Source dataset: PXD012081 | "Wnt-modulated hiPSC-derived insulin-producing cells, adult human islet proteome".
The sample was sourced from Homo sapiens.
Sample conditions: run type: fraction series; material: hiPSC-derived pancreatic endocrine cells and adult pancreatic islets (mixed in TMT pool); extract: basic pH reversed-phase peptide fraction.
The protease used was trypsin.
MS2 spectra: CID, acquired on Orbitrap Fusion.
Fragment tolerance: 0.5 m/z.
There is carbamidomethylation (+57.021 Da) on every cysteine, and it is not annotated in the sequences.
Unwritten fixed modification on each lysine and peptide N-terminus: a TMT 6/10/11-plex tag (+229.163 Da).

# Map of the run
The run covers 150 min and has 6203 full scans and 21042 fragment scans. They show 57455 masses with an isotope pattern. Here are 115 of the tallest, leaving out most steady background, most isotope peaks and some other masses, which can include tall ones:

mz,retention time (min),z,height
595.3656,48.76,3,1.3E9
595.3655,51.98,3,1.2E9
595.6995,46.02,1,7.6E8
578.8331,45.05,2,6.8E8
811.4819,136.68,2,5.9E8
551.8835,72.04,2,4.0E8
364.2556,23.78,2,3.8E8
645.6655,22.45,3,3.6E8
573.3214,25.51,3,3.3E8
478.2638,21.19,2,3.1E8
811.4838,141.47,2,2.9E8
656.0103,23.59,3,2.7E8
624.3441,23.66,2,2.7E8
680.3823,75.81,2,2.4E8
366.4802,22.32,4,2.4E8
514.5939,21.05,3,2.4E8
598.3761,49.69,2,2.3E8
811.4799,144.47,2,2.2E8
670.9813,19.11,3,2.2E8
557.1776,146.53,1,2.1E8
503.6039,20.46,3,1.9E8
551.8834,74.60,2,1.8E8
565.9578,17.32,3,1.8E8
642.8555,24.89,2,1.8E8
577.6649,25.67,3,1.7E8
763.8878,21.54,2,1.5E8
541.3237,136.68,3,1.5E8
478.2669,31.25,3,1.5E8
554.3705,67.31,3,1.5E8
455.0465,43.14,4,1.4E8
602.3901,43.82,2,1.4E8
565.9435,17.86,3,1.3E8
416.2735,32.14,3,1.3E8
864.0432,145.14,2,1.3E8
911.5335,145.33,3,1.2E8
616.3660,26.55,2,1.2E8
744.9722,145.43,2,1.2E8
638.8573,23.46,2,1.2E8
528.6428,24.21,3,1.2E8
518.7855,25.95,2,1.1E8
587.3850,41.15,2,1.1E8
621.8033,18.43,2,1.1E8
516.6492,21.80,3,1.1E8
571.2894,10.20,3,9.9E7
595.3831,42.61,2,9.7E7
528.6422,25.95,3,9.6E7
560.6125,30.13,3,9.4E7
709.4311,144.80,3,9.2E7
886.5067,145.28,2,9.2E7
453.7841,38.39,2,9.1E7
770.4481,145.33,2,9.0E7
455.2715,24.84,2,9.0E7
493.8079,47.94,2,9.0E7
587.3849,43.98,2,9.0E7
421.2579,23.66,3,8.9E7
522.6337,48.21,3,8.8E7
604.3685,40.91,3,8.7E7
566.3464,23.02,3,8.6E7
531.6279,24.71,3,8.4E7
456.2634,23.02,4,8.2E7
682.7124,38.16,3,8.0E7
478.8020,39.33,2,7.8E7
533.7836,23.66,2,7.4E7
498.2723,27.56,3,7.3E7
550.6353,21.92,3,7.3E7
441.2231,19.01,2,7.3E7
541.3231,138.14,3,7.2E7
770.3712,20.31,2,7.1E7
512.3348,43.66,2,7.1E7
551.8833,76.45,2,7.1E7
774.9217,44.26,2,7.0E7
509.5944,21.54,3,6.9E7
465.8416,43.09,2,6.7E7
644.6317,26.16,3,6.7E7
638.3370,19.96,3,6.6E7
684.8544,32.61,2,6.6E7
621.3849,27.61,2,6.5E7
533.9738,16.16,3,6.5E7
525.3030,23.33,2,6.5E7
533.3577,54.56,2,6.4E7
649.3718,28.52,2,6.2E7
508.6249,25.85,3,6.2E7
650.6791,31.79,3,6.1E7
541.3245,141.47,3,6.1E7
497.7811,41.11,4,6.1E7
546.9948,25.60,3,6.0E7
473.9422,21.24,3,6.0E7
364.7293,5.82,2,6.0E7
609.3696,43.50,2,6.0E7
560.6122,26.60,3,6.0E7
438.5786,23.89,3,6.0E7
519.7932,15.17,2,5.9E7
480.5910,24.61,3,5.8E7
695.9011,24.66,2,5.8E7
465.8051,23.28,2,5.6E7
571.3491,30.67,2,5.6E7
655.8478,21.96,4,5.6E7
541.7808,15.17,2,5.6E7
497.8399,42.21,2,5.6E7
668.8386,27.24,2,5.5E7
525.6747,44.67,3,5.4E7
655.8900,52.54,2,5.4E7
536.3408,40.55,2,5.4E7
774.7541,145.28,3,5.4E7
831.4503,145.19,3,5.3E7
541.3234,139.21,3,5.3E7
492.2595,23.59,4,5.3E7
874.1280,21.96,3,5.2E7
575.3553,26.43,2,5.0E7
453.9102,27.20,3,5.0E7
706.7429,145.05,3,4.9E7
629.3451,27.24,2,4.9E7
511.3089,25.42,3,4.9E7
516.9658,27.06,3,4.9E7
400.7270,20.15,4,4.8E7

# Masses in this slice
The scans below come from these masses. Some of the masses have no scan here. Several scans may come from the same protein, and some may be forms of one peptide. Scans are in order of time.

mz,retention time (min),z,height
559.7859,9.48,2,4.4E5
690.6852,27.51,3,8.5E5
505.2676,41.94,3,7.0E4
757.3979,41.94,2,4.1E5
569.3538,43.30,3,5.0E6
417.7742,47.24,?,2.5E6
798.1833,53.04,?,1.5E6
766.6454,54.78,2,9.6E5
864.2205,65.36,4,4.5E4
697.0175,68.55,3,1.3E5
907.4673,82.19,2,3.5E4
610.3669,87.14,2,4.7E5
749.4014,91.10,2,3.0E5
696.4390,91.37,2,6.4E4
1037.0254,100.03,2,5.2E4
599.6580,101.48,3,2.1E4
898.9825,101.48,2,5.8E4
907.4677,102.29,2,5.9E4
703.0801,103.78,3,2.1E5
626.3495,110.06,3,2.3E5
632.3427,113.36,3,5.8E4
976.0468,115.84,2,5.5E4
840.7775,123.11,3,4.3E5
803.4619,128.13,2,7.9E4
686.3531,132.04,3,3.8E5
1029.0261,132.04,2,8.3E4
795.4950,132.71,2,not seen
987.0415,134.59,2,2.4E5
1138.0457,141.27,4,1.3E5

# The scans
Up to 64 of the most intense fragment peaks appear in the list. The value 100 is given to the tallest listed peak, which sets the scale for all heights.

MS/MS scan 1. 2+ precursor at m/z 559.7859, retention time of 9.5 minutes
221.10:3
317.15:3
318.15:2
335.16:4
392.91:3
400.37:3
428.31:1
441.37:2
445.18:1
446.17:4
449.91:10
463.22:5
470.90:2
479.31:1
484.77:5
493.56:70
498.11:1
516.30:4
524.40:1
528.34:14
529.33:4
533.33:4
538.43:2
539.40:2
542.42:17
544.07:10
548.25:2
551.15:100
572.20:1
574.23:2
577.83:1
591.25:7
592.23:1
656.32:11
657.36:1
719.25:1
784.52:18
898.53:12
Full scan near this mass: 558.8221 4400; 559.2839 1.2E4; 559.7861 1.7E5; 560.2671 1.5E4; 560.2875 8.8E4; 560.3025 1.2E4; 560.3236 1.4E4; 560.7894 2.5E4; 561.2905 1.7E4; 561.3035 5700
Best match: GLQQQNSD (very high)
Marked peaks:
prec-H2O^2+: 551.15
b5: 784.52
b3: 528.34
b6: 898.53
b4: 656.32
y5: 591.25
y4: 463.22
y3: 335.16
y4-NH3: 446.17
b3 iso1: 529.33
y2: 221.10
y3-H2O: 317.15
b2: 400.37
y5-NH3: 574.23
y5 iso1: 592.23
b4 iso1: 657.36

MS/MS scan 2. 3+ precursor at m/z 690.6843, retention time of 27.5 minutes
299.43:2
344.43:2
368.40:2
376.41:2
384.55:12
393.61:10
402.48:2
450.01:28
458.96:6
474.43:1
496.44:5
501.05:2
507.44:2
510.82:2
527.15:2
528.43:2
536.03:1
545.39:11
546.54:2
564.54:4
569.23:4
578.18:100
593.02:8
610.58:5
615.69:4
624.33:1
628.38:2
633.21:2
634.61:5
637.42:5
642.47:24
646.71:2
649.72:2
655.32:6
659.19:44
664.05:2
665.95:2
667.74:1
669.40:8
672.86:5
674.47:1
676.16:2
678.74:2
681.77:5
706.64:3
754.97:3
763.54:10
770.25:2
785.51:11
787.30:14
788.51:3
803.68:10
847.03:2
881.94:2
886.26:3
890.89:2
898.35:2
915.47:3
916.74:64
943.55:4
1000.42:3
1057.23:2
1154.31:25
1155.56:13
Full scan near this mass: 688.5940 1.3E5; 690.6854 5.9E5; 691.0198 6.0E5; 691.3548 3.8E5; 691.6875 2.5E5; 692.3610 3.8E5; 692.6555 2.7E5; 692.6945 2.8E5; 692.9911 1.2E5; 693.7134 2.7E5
Best match: NPSSSTLPGGGVQNPSADR (very high)
Marked peaks:
y12^2+: 578.18
b7: 916.74
y6: 659.19
y12: 1154.31
b12^2+: 642.47
y7: 787.30
b6-H2O: 785.51
y5: 545.39
b14^2+: 763.54
b11^2+: 593.02
y13^2+: 634.61
y9: 943.55
b10^2+: 564.54
b13^2+: 706.64
y10: 1000.42
y8: 886.26
b1: 344.43
y5 iso1: 546.54

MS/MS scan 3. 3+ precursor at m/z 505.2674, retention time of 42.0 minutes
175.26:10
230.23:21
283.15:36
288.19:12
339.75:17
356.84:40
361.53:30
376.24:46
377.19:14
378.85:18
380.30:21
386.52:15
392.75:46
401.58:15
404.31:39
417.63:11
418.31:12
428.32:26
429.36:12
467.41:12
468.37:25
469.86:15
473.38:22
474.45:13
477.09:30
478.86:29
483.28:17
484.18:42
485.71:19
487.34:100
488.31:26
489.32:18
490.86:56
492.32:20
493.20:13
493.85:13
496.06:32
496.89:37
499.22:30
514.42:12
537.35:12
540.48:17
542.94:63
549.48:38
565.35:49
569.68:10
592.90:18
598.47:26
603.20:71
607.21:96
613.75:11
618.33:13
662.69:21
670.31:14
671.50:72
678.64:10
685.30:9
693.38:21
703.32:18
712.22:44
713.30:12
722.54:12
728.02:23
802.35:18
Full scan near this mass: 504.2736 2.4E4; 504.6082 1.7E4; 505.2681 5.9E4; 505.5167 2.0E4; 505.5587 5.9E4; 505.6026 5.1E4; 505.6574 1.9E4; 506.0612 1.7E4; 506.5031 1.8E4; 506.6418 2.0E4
Best match: VTGDTVYNM(+15.99)LR (very high)
Marked peaks:
b3: 487.34
y9^2+: 542.94
b6-H2O^2+: 392.75
y5: 712.22
y5^2+: 356.84
y4: 549.48
b3 iso1: 488.31
b6: 802.35
b5: 703.32
b8^2+: 540.48
b7^2+: 483.28
b10^2+: 670.31
y8^2+: 514.42
y5 iso1: 713.30
y2: 288.19
b9^2+: 613.75
y1: 175.26

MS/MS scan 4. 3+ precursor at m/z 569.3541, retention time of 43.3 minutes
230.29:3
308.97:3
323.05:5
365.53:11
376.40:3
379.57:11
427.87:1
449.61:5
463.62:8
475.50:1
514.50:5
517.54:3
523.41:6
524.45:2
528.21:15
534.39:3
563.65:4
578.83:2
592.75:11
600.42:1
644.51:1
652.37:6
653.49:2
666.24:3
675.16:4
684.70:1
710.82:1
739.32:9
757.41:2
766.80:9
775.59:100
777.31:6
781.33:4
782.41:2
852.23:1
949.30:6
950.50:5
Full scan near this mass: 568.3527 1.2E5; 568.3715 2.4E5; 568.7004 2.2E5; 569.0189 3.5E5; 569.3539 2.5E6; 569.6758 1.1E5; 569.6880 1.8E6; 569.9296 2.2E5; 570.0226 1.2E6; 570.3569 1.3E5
Best match: GKLPAEEFK (very high)
Marked peaks:
b6^2+: 528.21
b7^2+: 592.75
b3^2+: 379.57
b3-H2O: 739.32
b5^2+: 463.62
y3: 652.37
y2: 523.41
y4: 781.33
prec-H2O^3+: 563.65
y1: 376.40
b3: 757.41
y4 iso1: 782.41
y3 iso1: 653.49
y2 iso1: 524.45

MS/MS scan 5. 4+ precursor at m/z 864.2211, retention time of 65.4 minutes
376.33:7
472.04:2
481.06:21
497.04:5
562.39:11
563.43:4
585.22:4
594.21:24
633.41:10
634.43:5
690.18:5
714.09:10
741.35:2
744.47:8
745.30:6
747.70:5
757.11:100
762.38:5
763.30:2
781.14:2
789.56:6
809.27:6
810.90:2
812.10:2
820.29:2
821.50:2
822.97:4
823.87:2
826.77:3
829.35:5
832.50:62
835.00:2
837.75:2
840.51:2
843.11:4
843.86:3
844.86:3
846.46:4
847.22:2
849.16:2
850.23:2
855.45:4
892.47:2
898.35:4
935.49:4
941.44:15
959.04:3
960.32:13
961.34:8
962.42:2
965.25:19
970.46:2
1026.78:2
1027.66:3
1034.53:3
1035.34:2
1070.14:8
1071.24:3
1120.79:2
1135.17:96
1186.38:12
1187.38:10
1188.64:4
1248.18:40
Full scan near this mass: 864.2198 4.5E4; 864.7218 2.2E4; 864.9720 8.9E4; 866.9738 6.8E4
Best match: AEVKKEDEPPEQAEPEPTEAWK (very high)
Marked peaks:
b14^3+: 757.11
b16^3+: 832.50
y8^2+: 594.21
y6^2+: 481.06
b20^3+: 965.25
b19^3+: 941.44
y6: 960.32
y8: 1186.38
y2: 562.39
y8 iso1: 1187.38
b13^3+: 714.09
y3: 633.41
b13^2+: 1070.14
y6 iso1: 961.34
y1: 376.33
y4: 762.38
y3 iso1: 634.43
y2 iso1: 563.43
y5-NH3: 846.46
b12^2+: 1034.53
y4 iso1: 763.30

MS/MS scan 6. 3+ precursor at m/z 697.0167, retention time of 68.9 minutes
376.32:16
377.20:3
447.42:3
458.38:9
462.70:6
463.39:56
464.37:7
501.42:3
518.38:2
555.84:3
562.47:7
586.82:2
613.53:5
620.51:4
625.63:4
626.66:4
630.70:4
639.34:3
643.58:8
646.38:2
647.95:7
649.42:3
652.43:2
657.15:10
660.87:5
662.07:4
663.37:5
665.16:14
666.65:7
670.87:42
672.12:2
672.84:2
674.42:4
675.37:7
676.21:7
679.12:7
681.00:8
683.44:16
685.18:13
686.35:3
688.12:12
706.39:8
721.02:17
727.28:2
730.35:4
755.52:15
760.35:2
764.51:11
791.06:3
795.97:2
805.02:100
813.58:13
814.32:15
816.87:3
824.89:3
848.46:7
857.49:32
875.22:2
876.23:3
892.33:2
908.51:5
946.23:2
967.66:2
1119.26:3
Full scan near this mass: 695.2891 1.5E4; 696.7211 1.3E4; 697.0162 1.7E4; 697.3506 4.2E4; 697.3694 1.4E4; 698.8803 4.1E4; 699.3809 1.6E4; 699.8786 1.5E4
Best match: DIPNM(+15.99)FM(+15.99)DSAGSVSK (very high)
Marked peaks:
b13-H2O^2+: 805.02
y2: 463.39
b14^2+: 857.49
b11^2+: 721.02
b10-H2O^2+: 683.44
y1: 376.32
b13^2+: 814.32
b12-H2O^2+: 755.52
b12^2+: 764.51
b9^2+: 657.15
b2: 458.38
y2 iso1: 464.37
y3: 562.47
y1 iso1: 377.20
y4: 649.42
b4-NH3: 652.43

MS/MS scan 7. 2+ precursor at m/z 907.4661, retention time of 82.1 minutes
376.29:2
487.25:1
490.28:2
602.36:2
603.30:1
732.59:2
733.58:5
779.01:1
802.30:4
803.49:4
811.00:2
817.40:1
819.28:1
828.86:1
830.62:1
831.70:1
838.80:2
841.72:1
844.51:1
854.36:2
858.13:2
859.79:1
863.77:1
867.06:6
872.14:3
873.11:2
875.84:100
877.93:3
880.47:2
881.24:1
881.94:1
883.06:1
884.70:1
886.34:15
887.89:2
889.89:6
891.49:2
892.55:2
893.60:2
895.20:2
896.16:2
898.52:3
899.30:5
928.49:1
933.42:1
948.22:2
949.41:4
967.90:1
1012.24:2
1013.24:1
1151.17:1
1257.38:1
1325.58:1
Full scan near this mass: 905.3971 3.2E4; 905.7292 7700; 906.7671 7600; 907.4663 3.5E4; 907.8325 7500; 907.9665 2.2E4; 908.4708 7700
Best match: EQLSDMMM(+15.99)INK (low); else EQLSDMM(+15.99)MINK (very low)
Marked peaks for the leading candidate:
b5: 802.30
prec-H2O^2+: 898.52
y6: 1012.24
y6 iso1: 1013.24

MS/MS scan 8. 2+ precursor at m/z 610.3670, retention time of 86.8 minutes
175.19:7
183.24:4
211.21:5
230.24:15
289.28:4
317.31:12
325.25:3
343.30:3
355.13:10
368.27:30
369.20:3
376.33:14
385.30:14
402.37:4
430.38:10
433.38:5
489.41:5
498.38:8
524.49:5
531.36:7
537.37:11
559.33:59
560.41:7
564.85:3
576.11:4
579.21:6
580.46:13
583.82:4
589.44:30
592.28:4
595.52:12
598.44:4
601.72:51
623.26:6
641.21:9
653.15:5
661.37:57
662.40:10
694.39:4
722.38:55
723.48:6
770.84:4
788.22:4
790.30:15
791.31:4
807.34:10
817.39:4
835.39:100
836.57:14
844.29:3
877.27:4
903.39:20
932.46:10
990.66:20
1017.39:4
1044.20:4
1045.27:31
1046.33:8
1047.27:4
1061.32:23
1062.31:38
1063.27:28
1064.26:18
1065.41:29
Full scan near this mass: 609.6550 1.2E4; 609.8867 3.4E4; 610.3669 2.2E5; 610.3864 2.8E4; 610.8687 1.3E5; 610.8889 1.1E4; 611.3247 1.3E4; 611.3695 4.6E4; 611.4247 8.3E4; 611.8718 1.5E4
Best match: SLEYLPLR (very high)
Marked peaks:
b5: 835.39
b3: 559.33
y5: 661.37
b4: 722.38
prec-H2O^2+: 601.72
y7: 903.39
y6: 790.30
b5 iso1: 836.57
y3: 385.30
b1: 317.31
b2: 430.38
y5 iso1: 662.40
b6: 932.46
y4: 498.38
a3: 531.36
b3 iso1: 560.41
y1: 175.19
b4 iso1: 723.48
a2: 402.37
y6 iso1: 791.31
a4: 694.39
a1: 289.28
b5-H2O: 817.39

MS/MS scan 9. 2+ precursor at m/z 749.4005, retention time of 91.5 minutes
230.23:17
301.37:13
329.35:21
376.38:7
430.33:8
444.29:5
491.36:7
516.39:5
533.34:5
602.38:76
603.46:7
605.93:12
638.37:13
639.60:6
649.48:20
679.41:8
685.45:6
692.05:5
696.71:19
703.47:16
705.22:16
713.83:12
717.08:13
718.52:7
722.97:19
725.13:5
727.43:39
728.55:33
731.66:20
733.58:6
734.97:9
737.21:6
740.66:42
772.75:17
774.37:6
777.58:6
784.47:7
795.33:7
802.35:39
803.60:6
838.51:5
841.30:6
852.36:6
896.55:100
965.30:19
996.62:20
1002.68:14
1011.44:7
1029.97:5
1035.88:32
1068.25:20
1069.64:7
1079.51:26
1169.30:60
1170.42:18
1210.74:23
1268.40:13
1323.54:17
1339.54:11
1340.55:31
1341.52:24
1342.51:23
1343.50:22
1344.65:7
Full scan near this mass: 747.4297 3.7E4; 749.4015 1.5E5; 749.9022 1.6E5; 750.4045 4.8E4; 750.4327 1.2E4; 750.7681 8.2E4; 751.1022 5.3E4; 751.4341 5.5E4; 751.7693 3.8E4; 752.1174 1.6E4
Against scan 3, this peptide measures about 15.99 Da lighter. Recurring here: that scan's b5 and b6. Shifted by that mass: scan 3's y4 to 533.34.
Best match: VTGDTVYNMLR (very high)
Marked peaks:
y7: 896.55
b4: 602.38
y10: 1169.30
prec-H2O^2+: 740.66
b6: 802.35
b8: 1079.51
b9: 1210.74
b1: 329.35
b7: 965.30
y10 iso1: 1170.42
b10: 1323.54
b5: 703.47
a1: 301.37
b2: 430.33
y5-NH3: 679.41
y6: 795.33
y8: 1011.44
b4 iso1: 603.46
b6-H2O: 784.47
b5-H2O: 685.45
a6: 774.37
y4: 533.34
y4-NH3: 516.39

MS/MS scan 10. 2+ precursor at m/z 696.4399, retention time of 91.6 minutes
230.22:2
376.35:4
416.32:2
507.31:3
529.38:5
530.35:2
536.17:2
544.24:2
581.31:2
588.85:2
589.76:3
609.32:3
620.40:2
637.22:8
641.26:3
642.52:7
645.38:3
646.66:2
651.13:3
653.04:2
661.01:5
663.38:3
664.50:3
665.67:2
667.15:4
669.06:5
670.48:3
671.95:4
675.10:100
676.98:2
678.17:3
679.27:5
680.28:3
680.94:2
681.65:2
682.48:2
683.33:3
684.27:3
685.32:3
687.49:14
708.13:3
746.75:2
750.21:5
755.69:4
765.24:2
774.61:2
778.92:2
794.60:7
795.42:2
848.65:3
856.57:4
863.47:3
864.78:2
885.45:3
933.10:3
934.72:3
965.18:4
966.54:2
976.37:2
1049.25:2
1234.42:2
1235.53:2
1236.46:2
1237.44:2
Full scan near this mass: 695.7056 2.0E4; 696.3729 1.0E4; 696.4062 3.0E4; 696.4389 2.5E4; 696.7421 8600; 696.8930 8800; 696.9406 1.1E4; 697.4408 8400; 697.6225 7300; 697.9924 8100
Best match: SVLLITCK (very high)
Marked peaks:
prec-H2O^2+: 687.49
y3: 637.22
b4: 642.52
b3: 529.38
y1: 376.35
b5: 755.69
b6: 856.57
y5: 863.47
y2: 536.17
y3-NH3: 620.40
b2: 416.32

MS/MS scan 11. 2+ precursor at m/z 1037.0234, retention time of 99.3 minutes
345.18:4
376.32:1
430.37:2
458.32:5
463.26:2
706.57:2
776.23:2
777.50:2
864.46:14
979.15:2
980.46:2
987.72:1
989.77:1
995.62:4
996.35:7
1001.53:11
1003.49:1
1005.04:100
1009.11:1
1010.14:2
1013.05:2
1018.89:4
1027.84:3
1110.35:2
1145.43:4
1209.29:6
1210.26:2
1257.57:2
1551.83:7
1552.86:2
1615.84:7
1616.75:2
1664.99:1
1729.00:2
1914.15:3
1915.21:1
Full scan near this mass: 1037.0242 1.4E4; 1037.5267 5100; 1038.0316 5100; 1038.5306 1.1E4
Against scan 6, the neutral mass is about 16.00 Da lighter. Recurring here: scan 6's b2, y1 and y2.
Best match: DIPNM(+15.99)FMDSAGSVSK (very high)
Marked peaks:
y7: 864.46
y13: 1615.84
b8: 1209.29
b2: 458.32
b1: 345.18
prec-H2O^2+: 1027.84
b8 iso1: 1210.26
y13 iso1: 1616.75
a2: 430.37
y2: 463.26
y5: 706.57
y6: 777.50
y1: 376.32

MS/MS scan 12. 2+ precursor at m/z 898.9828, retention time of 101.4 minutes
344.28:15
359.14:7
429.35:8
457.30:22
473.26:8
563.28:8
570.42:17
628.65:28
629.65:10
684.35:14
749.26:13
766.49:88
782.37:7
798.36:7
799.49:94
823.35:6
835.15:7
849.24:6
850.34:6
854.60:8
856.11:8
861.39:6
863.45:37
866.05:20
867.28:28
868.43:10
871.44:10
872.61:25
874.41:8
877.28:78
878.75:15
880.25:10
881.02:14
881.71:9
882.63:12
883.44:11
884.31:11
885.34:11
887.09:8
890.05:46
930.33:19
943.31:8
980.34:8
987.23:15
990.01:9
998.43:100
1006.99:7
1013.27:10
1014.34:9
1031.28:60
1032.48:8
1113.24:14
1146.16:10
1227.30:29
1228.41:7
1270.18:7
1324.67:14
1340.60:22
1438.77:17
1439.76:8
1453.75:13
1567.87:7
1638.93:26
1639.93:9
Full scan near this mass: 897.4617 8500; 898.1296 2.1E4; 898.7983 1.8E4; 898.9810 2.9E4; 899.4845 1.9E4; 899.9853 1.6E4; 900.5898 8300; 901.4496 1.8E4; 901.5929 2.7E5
Best match: NLLNDMTPPVNPSR (very high)
Marked peaks:
y9: 998.43
b5: 799.49
y7: 766.49
b7: 1031.28
prec-H2O^2+: 890.05
y11: 1227.30
y8: 867.28
b2: 457.30
y12: 1340.60
b6: 930.33
b11: 1438.77
b3: 570.42
b1: 344.28
b10: 1324.67
b4: 684.35
y10: 1113.24
y13: 1453.75
y7-NH3: 749.26
y8 iso1: 868.43
b7 iso1: 1032.48
a2: 429.35
y4: 473.26
b11 iso1: 1439.76
y9-H2O: 980.34
b5-NH3: 782.37
y3: 359.14
y11 iso1: 1228.41
y8-NH3: 850.34
y8-H2O: 849.24

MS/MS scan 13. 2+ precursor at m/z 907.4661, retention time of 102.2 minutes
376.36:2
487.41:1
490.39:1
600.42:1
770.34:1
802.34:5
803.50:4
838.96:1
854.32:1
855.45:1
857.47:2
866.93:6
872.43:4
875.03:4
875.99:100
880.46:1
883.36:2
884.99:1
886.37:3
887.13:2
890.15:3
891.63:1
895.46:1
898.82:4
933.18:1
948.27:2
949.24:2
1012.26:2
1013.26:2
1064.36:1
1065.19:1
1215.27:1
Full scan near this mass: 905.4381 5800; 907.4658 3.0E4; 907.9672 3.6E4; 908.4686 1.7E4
Best match: EQLSDMMM(+15.99)INK (moderate); else EQLSDMM(+15.99)MINK (very low); else EQLSDM(+15.99)MMINK (very low)
Marked peaks for the leading candidate:
b5: 802.34

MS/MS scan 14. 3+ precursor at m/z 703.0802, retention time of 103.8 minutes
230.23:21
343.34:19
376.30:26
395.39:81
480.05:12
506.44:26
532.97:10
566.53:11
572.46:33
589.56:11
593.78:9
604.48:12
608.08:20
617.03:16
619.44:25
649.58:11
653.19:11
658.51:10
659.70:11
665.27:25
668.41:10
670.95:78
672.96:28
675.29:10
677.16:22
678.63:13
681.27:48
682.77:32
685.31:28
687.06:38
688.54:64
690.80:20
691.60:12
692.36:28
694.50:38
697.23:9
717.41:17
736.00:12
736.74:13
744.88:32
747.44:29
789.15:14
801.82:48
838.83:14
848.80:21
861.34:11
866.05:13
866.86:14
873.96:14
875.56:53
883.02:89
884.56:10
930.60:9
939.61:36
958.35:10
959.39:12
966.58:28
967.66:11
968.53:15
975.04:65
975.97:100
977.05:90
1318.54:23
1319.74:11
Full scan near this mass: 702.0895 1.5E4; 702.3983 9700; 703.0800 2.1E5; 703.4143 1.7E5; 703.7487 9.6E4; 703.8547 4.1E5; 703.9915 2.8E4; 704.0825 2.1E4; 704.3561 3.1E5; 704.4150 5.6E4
Best match: LYLQQTLNDTVGRK (very high)
Marked peaks:
y13^2+: 883.02
y5^2+: 395.39
y4: 688.54
b5: 875.56
y12^2+: 801.82
y10^2+: 681.27
y11^2+: 744.88
b4: 747.44
y1: 376.30
b2: 506.44
b3: 619.44
y9-H2O^2+: 608.08
b1: 343.34
y9^2+: 617.03
b13^2+: 866.86
y11-H2O^2+: 736.00
y3: 589.56
y8^2+: 566.53
prec-H2O^3+: 697.23

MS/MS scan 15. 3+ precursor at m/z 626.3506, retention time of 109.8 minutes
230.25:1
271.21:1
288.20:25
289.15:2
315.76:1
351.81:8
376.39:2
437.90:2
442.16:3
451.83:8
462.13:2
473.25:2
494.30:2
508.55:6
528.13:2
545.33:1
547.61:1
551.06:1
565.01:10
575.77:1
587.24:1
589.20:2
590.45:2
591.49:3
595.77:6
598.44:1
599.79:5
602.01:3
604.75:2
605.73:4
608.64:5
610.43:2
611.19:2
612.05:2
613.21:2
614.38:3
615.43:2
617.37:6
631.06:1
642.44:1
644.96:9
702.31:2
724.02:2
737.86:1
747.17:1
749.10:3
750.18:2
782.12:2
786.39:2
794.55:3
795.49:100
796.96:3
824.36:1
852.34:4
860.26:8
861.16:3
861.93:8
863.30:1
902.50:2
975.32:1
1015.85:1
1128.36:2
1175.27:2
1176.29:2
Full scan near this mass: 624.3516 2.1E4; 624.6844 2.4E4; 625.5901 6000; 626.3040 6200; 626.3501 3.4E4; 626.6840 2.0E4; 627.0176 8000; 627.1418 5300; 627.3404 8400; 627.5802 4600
Best match: KDAELLCWDLR (very high)
Marked peaks:
b9^2+: 795.49
y2: 288.20
b6^2+: 565.01
b7^2+: 644.96
b2^2+: 351.81
b4^2+: 451.83
y5: 749.10
y9: 1175.27
y5 iso1: 750.18
y9 iso1: 1176.29

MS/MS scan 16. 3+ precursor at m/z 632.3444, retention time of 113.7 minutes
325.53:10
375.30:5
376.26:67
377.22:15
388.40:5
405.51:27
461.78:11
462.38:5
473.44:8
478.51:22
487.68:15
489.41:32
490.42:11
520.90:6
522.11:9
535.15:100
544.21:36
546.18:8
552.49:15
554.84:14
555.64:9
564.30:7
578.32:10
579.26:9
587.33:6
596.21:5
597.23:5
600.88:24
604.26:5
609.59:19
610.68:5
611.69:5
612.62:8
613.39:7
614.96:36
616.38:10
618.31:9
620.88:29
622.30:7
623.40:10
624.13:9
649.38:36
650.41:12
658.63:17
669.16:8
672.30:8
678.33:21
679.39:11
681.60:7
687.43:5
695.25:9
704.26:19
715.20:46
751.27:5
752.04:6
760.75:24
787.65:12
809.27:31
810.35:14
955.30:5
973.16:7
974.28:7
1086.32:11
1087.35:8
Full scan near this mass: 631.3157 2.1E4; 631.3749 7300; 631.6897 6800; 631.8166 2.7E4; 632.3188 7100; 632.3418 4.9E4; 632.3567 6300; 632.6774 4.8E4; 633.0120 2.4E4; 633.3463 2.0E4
Best match: YEVGPPTLCCLK (very high)
Marked peaks:
y1: 376.26
b9-H2O^2+: 614.96
y3: 649.38
b8^2+: 544.21
y2: 489.41
y4: 809.27
b4: 678.33
y8^2+: 609.59
y1 iso1: 377.22
y4 iso1: 810.35
y3 iso1: 650.41
y2 iso1: 490.42
b4 iso1: 679.39
y5^2+: 461.78
b2: 522.11
b9^2+: 624.13
y10^2+: 687.43

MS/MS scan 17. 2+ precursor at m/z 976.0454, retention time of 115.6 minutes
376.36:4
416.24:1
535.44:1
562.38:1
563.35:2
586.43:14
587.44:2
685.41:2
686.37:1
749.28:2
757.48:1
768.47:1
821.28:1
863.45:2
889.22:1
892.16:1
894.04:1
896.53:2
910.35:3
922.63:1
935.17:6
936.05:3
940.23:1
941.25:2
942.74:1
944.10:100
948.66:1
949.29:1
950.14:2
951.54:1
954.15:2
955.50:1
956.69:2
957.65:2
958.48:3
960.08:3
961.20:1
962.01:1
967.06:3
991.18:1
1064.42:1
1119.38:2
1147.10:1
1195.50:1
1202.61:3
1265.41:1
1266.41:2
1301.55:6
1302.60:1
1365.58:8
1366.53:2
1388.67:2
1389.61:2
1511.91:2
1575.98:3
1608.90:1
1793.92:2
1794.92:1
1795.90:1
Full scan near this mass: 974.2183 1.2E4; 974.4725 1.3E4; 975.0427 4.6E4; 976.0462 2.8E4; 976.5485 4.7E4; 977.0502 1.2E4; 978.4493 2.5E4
Best match: LGYWNQQM(+15.99)VPIK (very high)
Marked peaks:
y3: 586.43
b9: 1365.58
y1: 376.36
y8: 1202.61
prec-H2O^2+: 967.06
b11: 1575.98
b5: 863.45
b3: 563.35
b8: 1266.41
y4: 685.41
b7: 1119.38
y3 iso1: 587.44
b9 iso1: 1366.53
y4 iso1: 686.37

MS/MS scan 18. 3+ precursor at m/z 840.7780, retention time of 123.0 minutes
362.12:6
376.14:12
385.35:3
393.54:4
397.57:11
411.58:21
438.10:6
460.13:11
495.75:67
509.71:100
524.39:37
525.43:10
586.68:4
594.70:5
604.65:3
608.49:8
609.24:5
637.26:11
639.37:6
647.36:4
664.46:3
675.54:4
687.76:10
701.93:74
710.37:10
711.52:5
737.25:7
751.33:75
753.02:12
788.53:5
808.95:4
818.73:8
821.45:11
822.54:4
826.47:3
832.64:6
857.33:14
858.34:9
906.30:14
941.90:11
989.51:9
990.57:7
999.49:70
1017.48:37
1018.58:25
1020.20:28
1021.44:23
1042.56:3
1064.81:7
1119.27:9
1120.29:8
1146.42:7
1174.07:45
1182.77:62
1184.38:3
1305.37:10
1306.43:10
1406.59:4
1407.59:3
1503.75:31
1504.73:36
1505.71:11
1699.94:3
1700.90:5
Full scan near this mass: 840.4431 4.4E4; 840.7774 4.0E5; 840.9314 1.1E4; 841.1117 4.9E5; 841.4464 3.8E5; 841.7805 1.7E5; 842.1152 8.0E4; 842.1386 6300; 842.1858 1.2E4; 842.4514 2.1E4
Best match: YKAPVPTGEVYFADSFDR (very high)
Marked peaks:
b5^2+: 509.71
b10^2+: 751.33
b14^2+ or b5-H2O: 999.49
b17^2+: 1174.07
b5: 1017.48
y4: 524.39
y13 iso1: 1504.73
y13: 1503.75
y8: 1020.20
b5 iso1: 1018.58
b3^2+: 411.58
b12^2+: 906.30
y7: 857.33
b2^2+: 376.14
b4^2+: 460.13
b3: 821.45
b8^2+: 637.26
b13^2+: 941.90
y6: 710.37
y11 iso1: 1306.43
y11: 1305.37
y4 iso1: 525.43
a5: 989.51
y7 iso1: 858.34
y9: 1119.27
b7^2+: 608.49
y17^2+: 1064.81
y5: 639.37
b11^2+: 832.64
y6 iso1: 711.52
b3 iso1: 822.54
y12: 1406.59
y12 iso1: 1407.59
y15: 1699.94
b15^2+: 1042.56

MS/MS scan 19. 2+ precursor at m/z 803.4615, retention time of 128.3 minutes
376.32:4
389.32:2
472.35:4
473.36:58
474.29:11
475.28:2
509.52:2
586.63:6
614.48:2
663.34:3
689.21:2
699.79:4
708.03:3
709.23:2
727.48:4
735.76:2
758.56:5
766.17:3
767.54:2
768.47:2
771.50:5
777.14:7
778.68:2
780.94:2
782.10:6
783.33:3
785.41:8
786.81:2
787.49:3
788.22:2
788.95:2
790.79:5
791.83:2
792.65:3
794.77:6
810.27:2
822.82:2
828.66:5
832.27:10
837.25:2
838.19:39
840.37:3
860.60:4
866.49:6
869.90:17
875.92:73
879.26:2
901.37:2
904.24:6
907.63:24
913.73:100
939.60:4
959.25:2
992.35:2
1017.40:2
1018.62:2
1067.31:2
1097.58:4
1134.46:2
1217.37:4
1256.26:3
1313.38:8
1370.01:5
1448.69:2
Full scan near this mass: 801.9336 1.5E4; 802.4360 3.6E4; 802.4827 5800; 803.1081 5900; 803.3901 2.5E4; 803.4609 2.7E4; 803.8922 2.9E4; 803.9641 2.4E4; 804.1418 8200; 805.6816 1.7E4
Best match: GANAALLVYDITR (high)
Marked peaks:
b8: 939.60
b6: 727.48
b3: 472.35
b7: 840.37
y3: 389.32
b5: 614.48

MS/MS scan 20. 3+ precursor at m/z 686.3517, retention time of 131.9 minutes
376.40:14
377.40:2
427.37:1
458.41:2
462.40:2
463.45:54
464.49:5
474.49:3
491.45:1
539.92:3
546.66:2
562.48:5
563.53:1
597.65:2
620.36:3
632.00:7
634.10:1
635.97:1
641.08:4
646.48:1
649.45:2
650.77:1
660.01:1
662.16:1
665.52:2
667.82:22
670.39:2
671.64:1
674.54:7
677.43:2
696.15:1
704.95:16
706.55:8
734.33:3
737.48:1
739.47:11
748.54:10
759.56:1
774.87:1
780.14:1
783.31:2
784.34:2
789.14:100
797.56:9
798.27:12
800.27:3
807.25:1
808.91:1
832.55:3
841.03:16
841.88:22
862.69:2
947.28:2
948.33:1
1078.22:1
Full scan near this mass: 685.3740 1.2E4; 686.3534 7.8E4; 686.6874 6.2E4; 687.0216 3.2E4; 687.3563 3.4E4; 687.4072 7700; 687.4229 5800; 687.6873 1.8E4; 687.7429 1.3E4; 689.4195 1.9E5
Compared with scan 11, this peptide measures about 16.00 Da lighter. Shared peaks include that scan's b2, y1, y2 and y5.
Best match: DIPNMFMDSAGSVSK (very high)
Marked peaks:
b13-H2O^2+: 789.14
y2: 463.45
b14^2+: 841.88
b11^2+: 704.95
y1: 376.40
b13^2+: 798.27
b12-H2O^2+: 739.47
b12^2+: 748.54
y5: 706.55
b9-H2O^2+: 632.00
y2 iso1: 464.49
y3: 562.48
b9^2+: 641.08
b14-H2O^2+: 832.55
b7^2+: 539.92
y4: 649.45
b2: 458.41
y1 iso1: 377.40
y3 iso1: 563.53

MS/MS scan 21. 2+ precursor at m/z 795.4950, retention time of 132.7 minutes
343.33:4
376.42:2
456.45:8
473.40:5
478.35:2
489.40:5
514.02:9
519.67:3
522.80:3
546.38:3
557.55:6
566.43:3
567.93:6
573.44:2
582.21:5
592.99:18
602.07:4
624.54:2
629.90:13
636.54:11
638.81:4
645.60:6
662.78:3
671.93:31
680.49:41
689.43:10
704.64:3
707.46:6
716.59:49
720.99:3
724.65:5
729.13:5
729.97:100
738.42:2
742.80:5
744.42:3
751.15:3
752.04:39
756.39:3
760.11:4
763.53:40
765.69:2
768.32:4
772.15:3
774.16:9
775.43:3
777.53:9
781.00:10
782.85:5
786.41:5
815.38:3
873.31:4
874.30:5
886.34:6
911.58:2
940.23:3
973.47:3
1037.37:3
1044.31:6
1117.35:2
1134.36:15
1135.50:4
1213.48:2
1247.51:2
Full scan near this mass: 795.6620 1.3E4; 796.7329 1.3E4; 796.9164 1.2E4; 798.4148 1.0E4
Best match: ILPPPSPWPK (high)
Marked peaks:
y8: 1134.36
b2: 456.45
y2: 473.40
y8 iso1: 1135.50
b1: 343.33
y4: 756.39
y1: 376.42
y4-H2O: 738.42

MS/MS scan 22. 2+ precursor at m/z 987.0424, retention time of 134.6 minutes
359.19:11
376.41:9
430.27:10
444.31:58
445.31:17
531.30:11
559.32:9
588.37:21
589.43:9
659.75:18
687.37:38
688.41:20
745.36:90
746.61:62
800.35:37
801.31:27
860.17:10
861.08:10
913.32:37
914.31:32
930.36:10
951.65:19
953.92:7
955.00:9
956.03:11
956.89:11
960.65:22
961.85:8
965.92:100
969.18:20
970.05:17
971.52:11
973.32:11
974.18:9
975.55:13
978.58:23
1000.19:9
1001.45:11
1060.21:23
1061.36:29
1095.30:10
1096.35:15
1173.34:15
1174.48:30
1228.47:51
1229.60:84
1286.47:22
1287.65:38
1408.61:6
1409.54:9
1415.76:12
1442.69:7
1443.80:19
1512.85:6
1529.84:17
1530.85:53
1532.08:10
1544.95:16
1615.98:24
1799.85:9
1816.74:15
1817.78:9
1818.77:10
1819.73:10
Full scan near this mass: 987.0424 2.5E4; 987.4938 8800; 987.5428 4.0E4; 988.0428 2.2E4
Best match: EATGVLLSIDGEDGIVR (very high)
Marked peaks:
y7: 745.36
y4: 444.31
b10: 1228.47
b5: 687.37
b7: 913.32
b6: 800.35
y10: 1060.21
y12: 1286.47
b4: 588.37
b13: 1529.84
y4 iso1: 445.31
y11: 1173.34
b3: 531.30
y9: 973.32
b1: 359.19
b2: 430.27
y8: 860.17
y5: 559.32
b4 iso1: 589.43
y14: 1442.69
b13-NH3: 1512.85

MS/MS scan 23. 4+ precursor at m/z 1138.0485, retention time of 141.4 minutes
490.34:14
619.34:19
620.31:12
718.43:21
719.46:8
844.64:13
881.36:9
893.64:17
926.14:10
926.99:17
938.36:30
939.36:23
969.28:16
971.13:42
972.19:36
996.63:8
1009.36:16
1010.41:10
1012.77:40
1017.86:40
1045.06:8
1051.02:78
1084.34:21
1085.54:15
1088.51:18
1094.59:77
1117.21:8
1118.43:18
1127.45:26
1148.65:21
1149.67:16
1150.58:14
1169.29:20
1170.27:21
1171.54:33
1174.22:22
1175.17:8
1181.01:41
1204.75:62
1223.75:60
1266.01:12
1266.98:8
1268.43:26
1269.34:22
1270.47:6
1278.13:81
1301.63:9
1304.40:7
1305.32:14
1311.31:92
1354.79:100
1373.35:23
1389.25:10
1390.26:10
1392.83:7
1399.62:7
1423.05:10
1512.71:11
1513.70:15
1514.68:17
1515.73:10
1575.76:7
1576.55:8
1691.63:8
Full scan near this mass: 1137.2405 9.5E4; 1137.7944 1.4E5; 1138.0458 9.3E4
Best match: no reliable match

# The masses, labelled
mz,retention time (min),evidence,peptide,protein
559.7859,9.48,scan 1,GLQQQNSD,IQGAP1
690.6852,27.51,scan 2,NPSSSTLPGGGVQNPSADR,GGA2
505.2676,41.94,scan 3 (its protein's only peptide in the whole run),VTGDTVYNM(+15.99)LR,CWC27 (rests on one peptide)
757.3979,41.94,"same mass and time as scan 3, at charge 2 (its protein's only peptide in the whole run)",VTGDTVYNM(+15.99)LR,CWC27 (rests on one peptide)
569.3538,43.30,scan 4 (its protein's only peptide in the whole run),GKLPAEEFK,PNKP (rests on one peptide)
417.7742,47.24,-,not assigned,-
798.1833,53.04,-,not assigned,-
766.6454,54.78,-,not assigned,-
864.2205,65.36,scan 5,AEVKKEDEPPEQAEPEPTEAWK,EPB41
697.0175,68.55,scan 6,DIPNM(+15.99)FM(+15.99)DSAGSVSK,ERLIN2
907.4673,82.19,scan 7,EQLSDMMM(+15.99)INK (site uncertain),IQGAP1
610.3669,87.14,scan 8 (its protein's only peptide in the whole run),SLEYLPLR,DCAKD (rests on one peptide)
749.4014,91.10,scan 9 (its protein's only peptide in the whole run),VTGDTVYNMLR,CWC27 (rests on one peptide)
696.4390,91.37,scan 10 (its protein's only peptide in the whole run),SVLLITCK,C18orf21 (rests on one peptide)
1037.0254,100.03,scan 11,DIPNM(+15.99)FMDSAGSVSK,ERLIN2
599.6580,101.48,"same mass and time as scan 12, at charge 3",NLLNDMTPPVNPSR,CANX
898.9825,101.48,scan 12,NLLNDMTPPVNPSR,CANX
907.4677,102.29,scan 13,EQLSDMMM(+15.99)INK (site uncertain),IQGAP1
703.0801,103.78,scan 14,LYLQQTLNDTVGRK,HIF1AN
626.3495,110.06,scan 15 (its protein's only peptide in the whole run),KDAELLCWDLR,WRAP53 (rests on one peptide)
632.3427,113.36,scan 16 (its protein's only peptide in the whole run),YEVGPPTLCCLK,BRWD1 (or a close relative) (rests on one peptide)
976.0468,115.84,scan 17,LGYWNQQM(+15.99)VPIK,SUPT5H
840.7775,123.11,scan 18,YKAPVPTGEVYFADSFDR,CANX
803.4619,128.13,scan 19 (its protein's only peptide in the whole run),GANAALLVYDITR,RAB17 (rests on one peptide)
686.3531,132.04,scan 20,DIPNMFMDSAGSVSK,ERLIN2
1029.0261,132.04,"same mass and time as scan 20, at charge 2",DIPNMFMDSAGSVSK,ERLIN2
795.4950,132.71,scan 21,ILPPPSPWPK,GGA2
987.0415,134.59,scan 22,EATGVLLSIDGEDGIVR,SUPT5H
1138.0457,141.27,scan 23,not assigned,-

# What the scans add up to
- Scans 1, 7 and 13: 2 peptides of Ras GTPase-activating-like protein IQGAP1 (IQGAP1, P46940). These scans cover residues 337-344 and 943-953 of its 1657 residues.
- Scans 2 and 21: 2 peptides of ADP-ribosylation factor-binding protein GGA2 (GGA2, Q9UJY4). These scans cover residues 172-181 and 398-416 of its 613 residues.
- Scans 12 and 18: 2 peptides of Calnexin (CANX, P27824). These scans cover residues 60-77 and 261-274 of its 592 residues.
- Scans 17 and 22: 2 peptides of Transcription elongation factor SPT5 (SUPT5H, O00267). These scans cover residues 247-258 and 1050-1066 of its 1087 residues.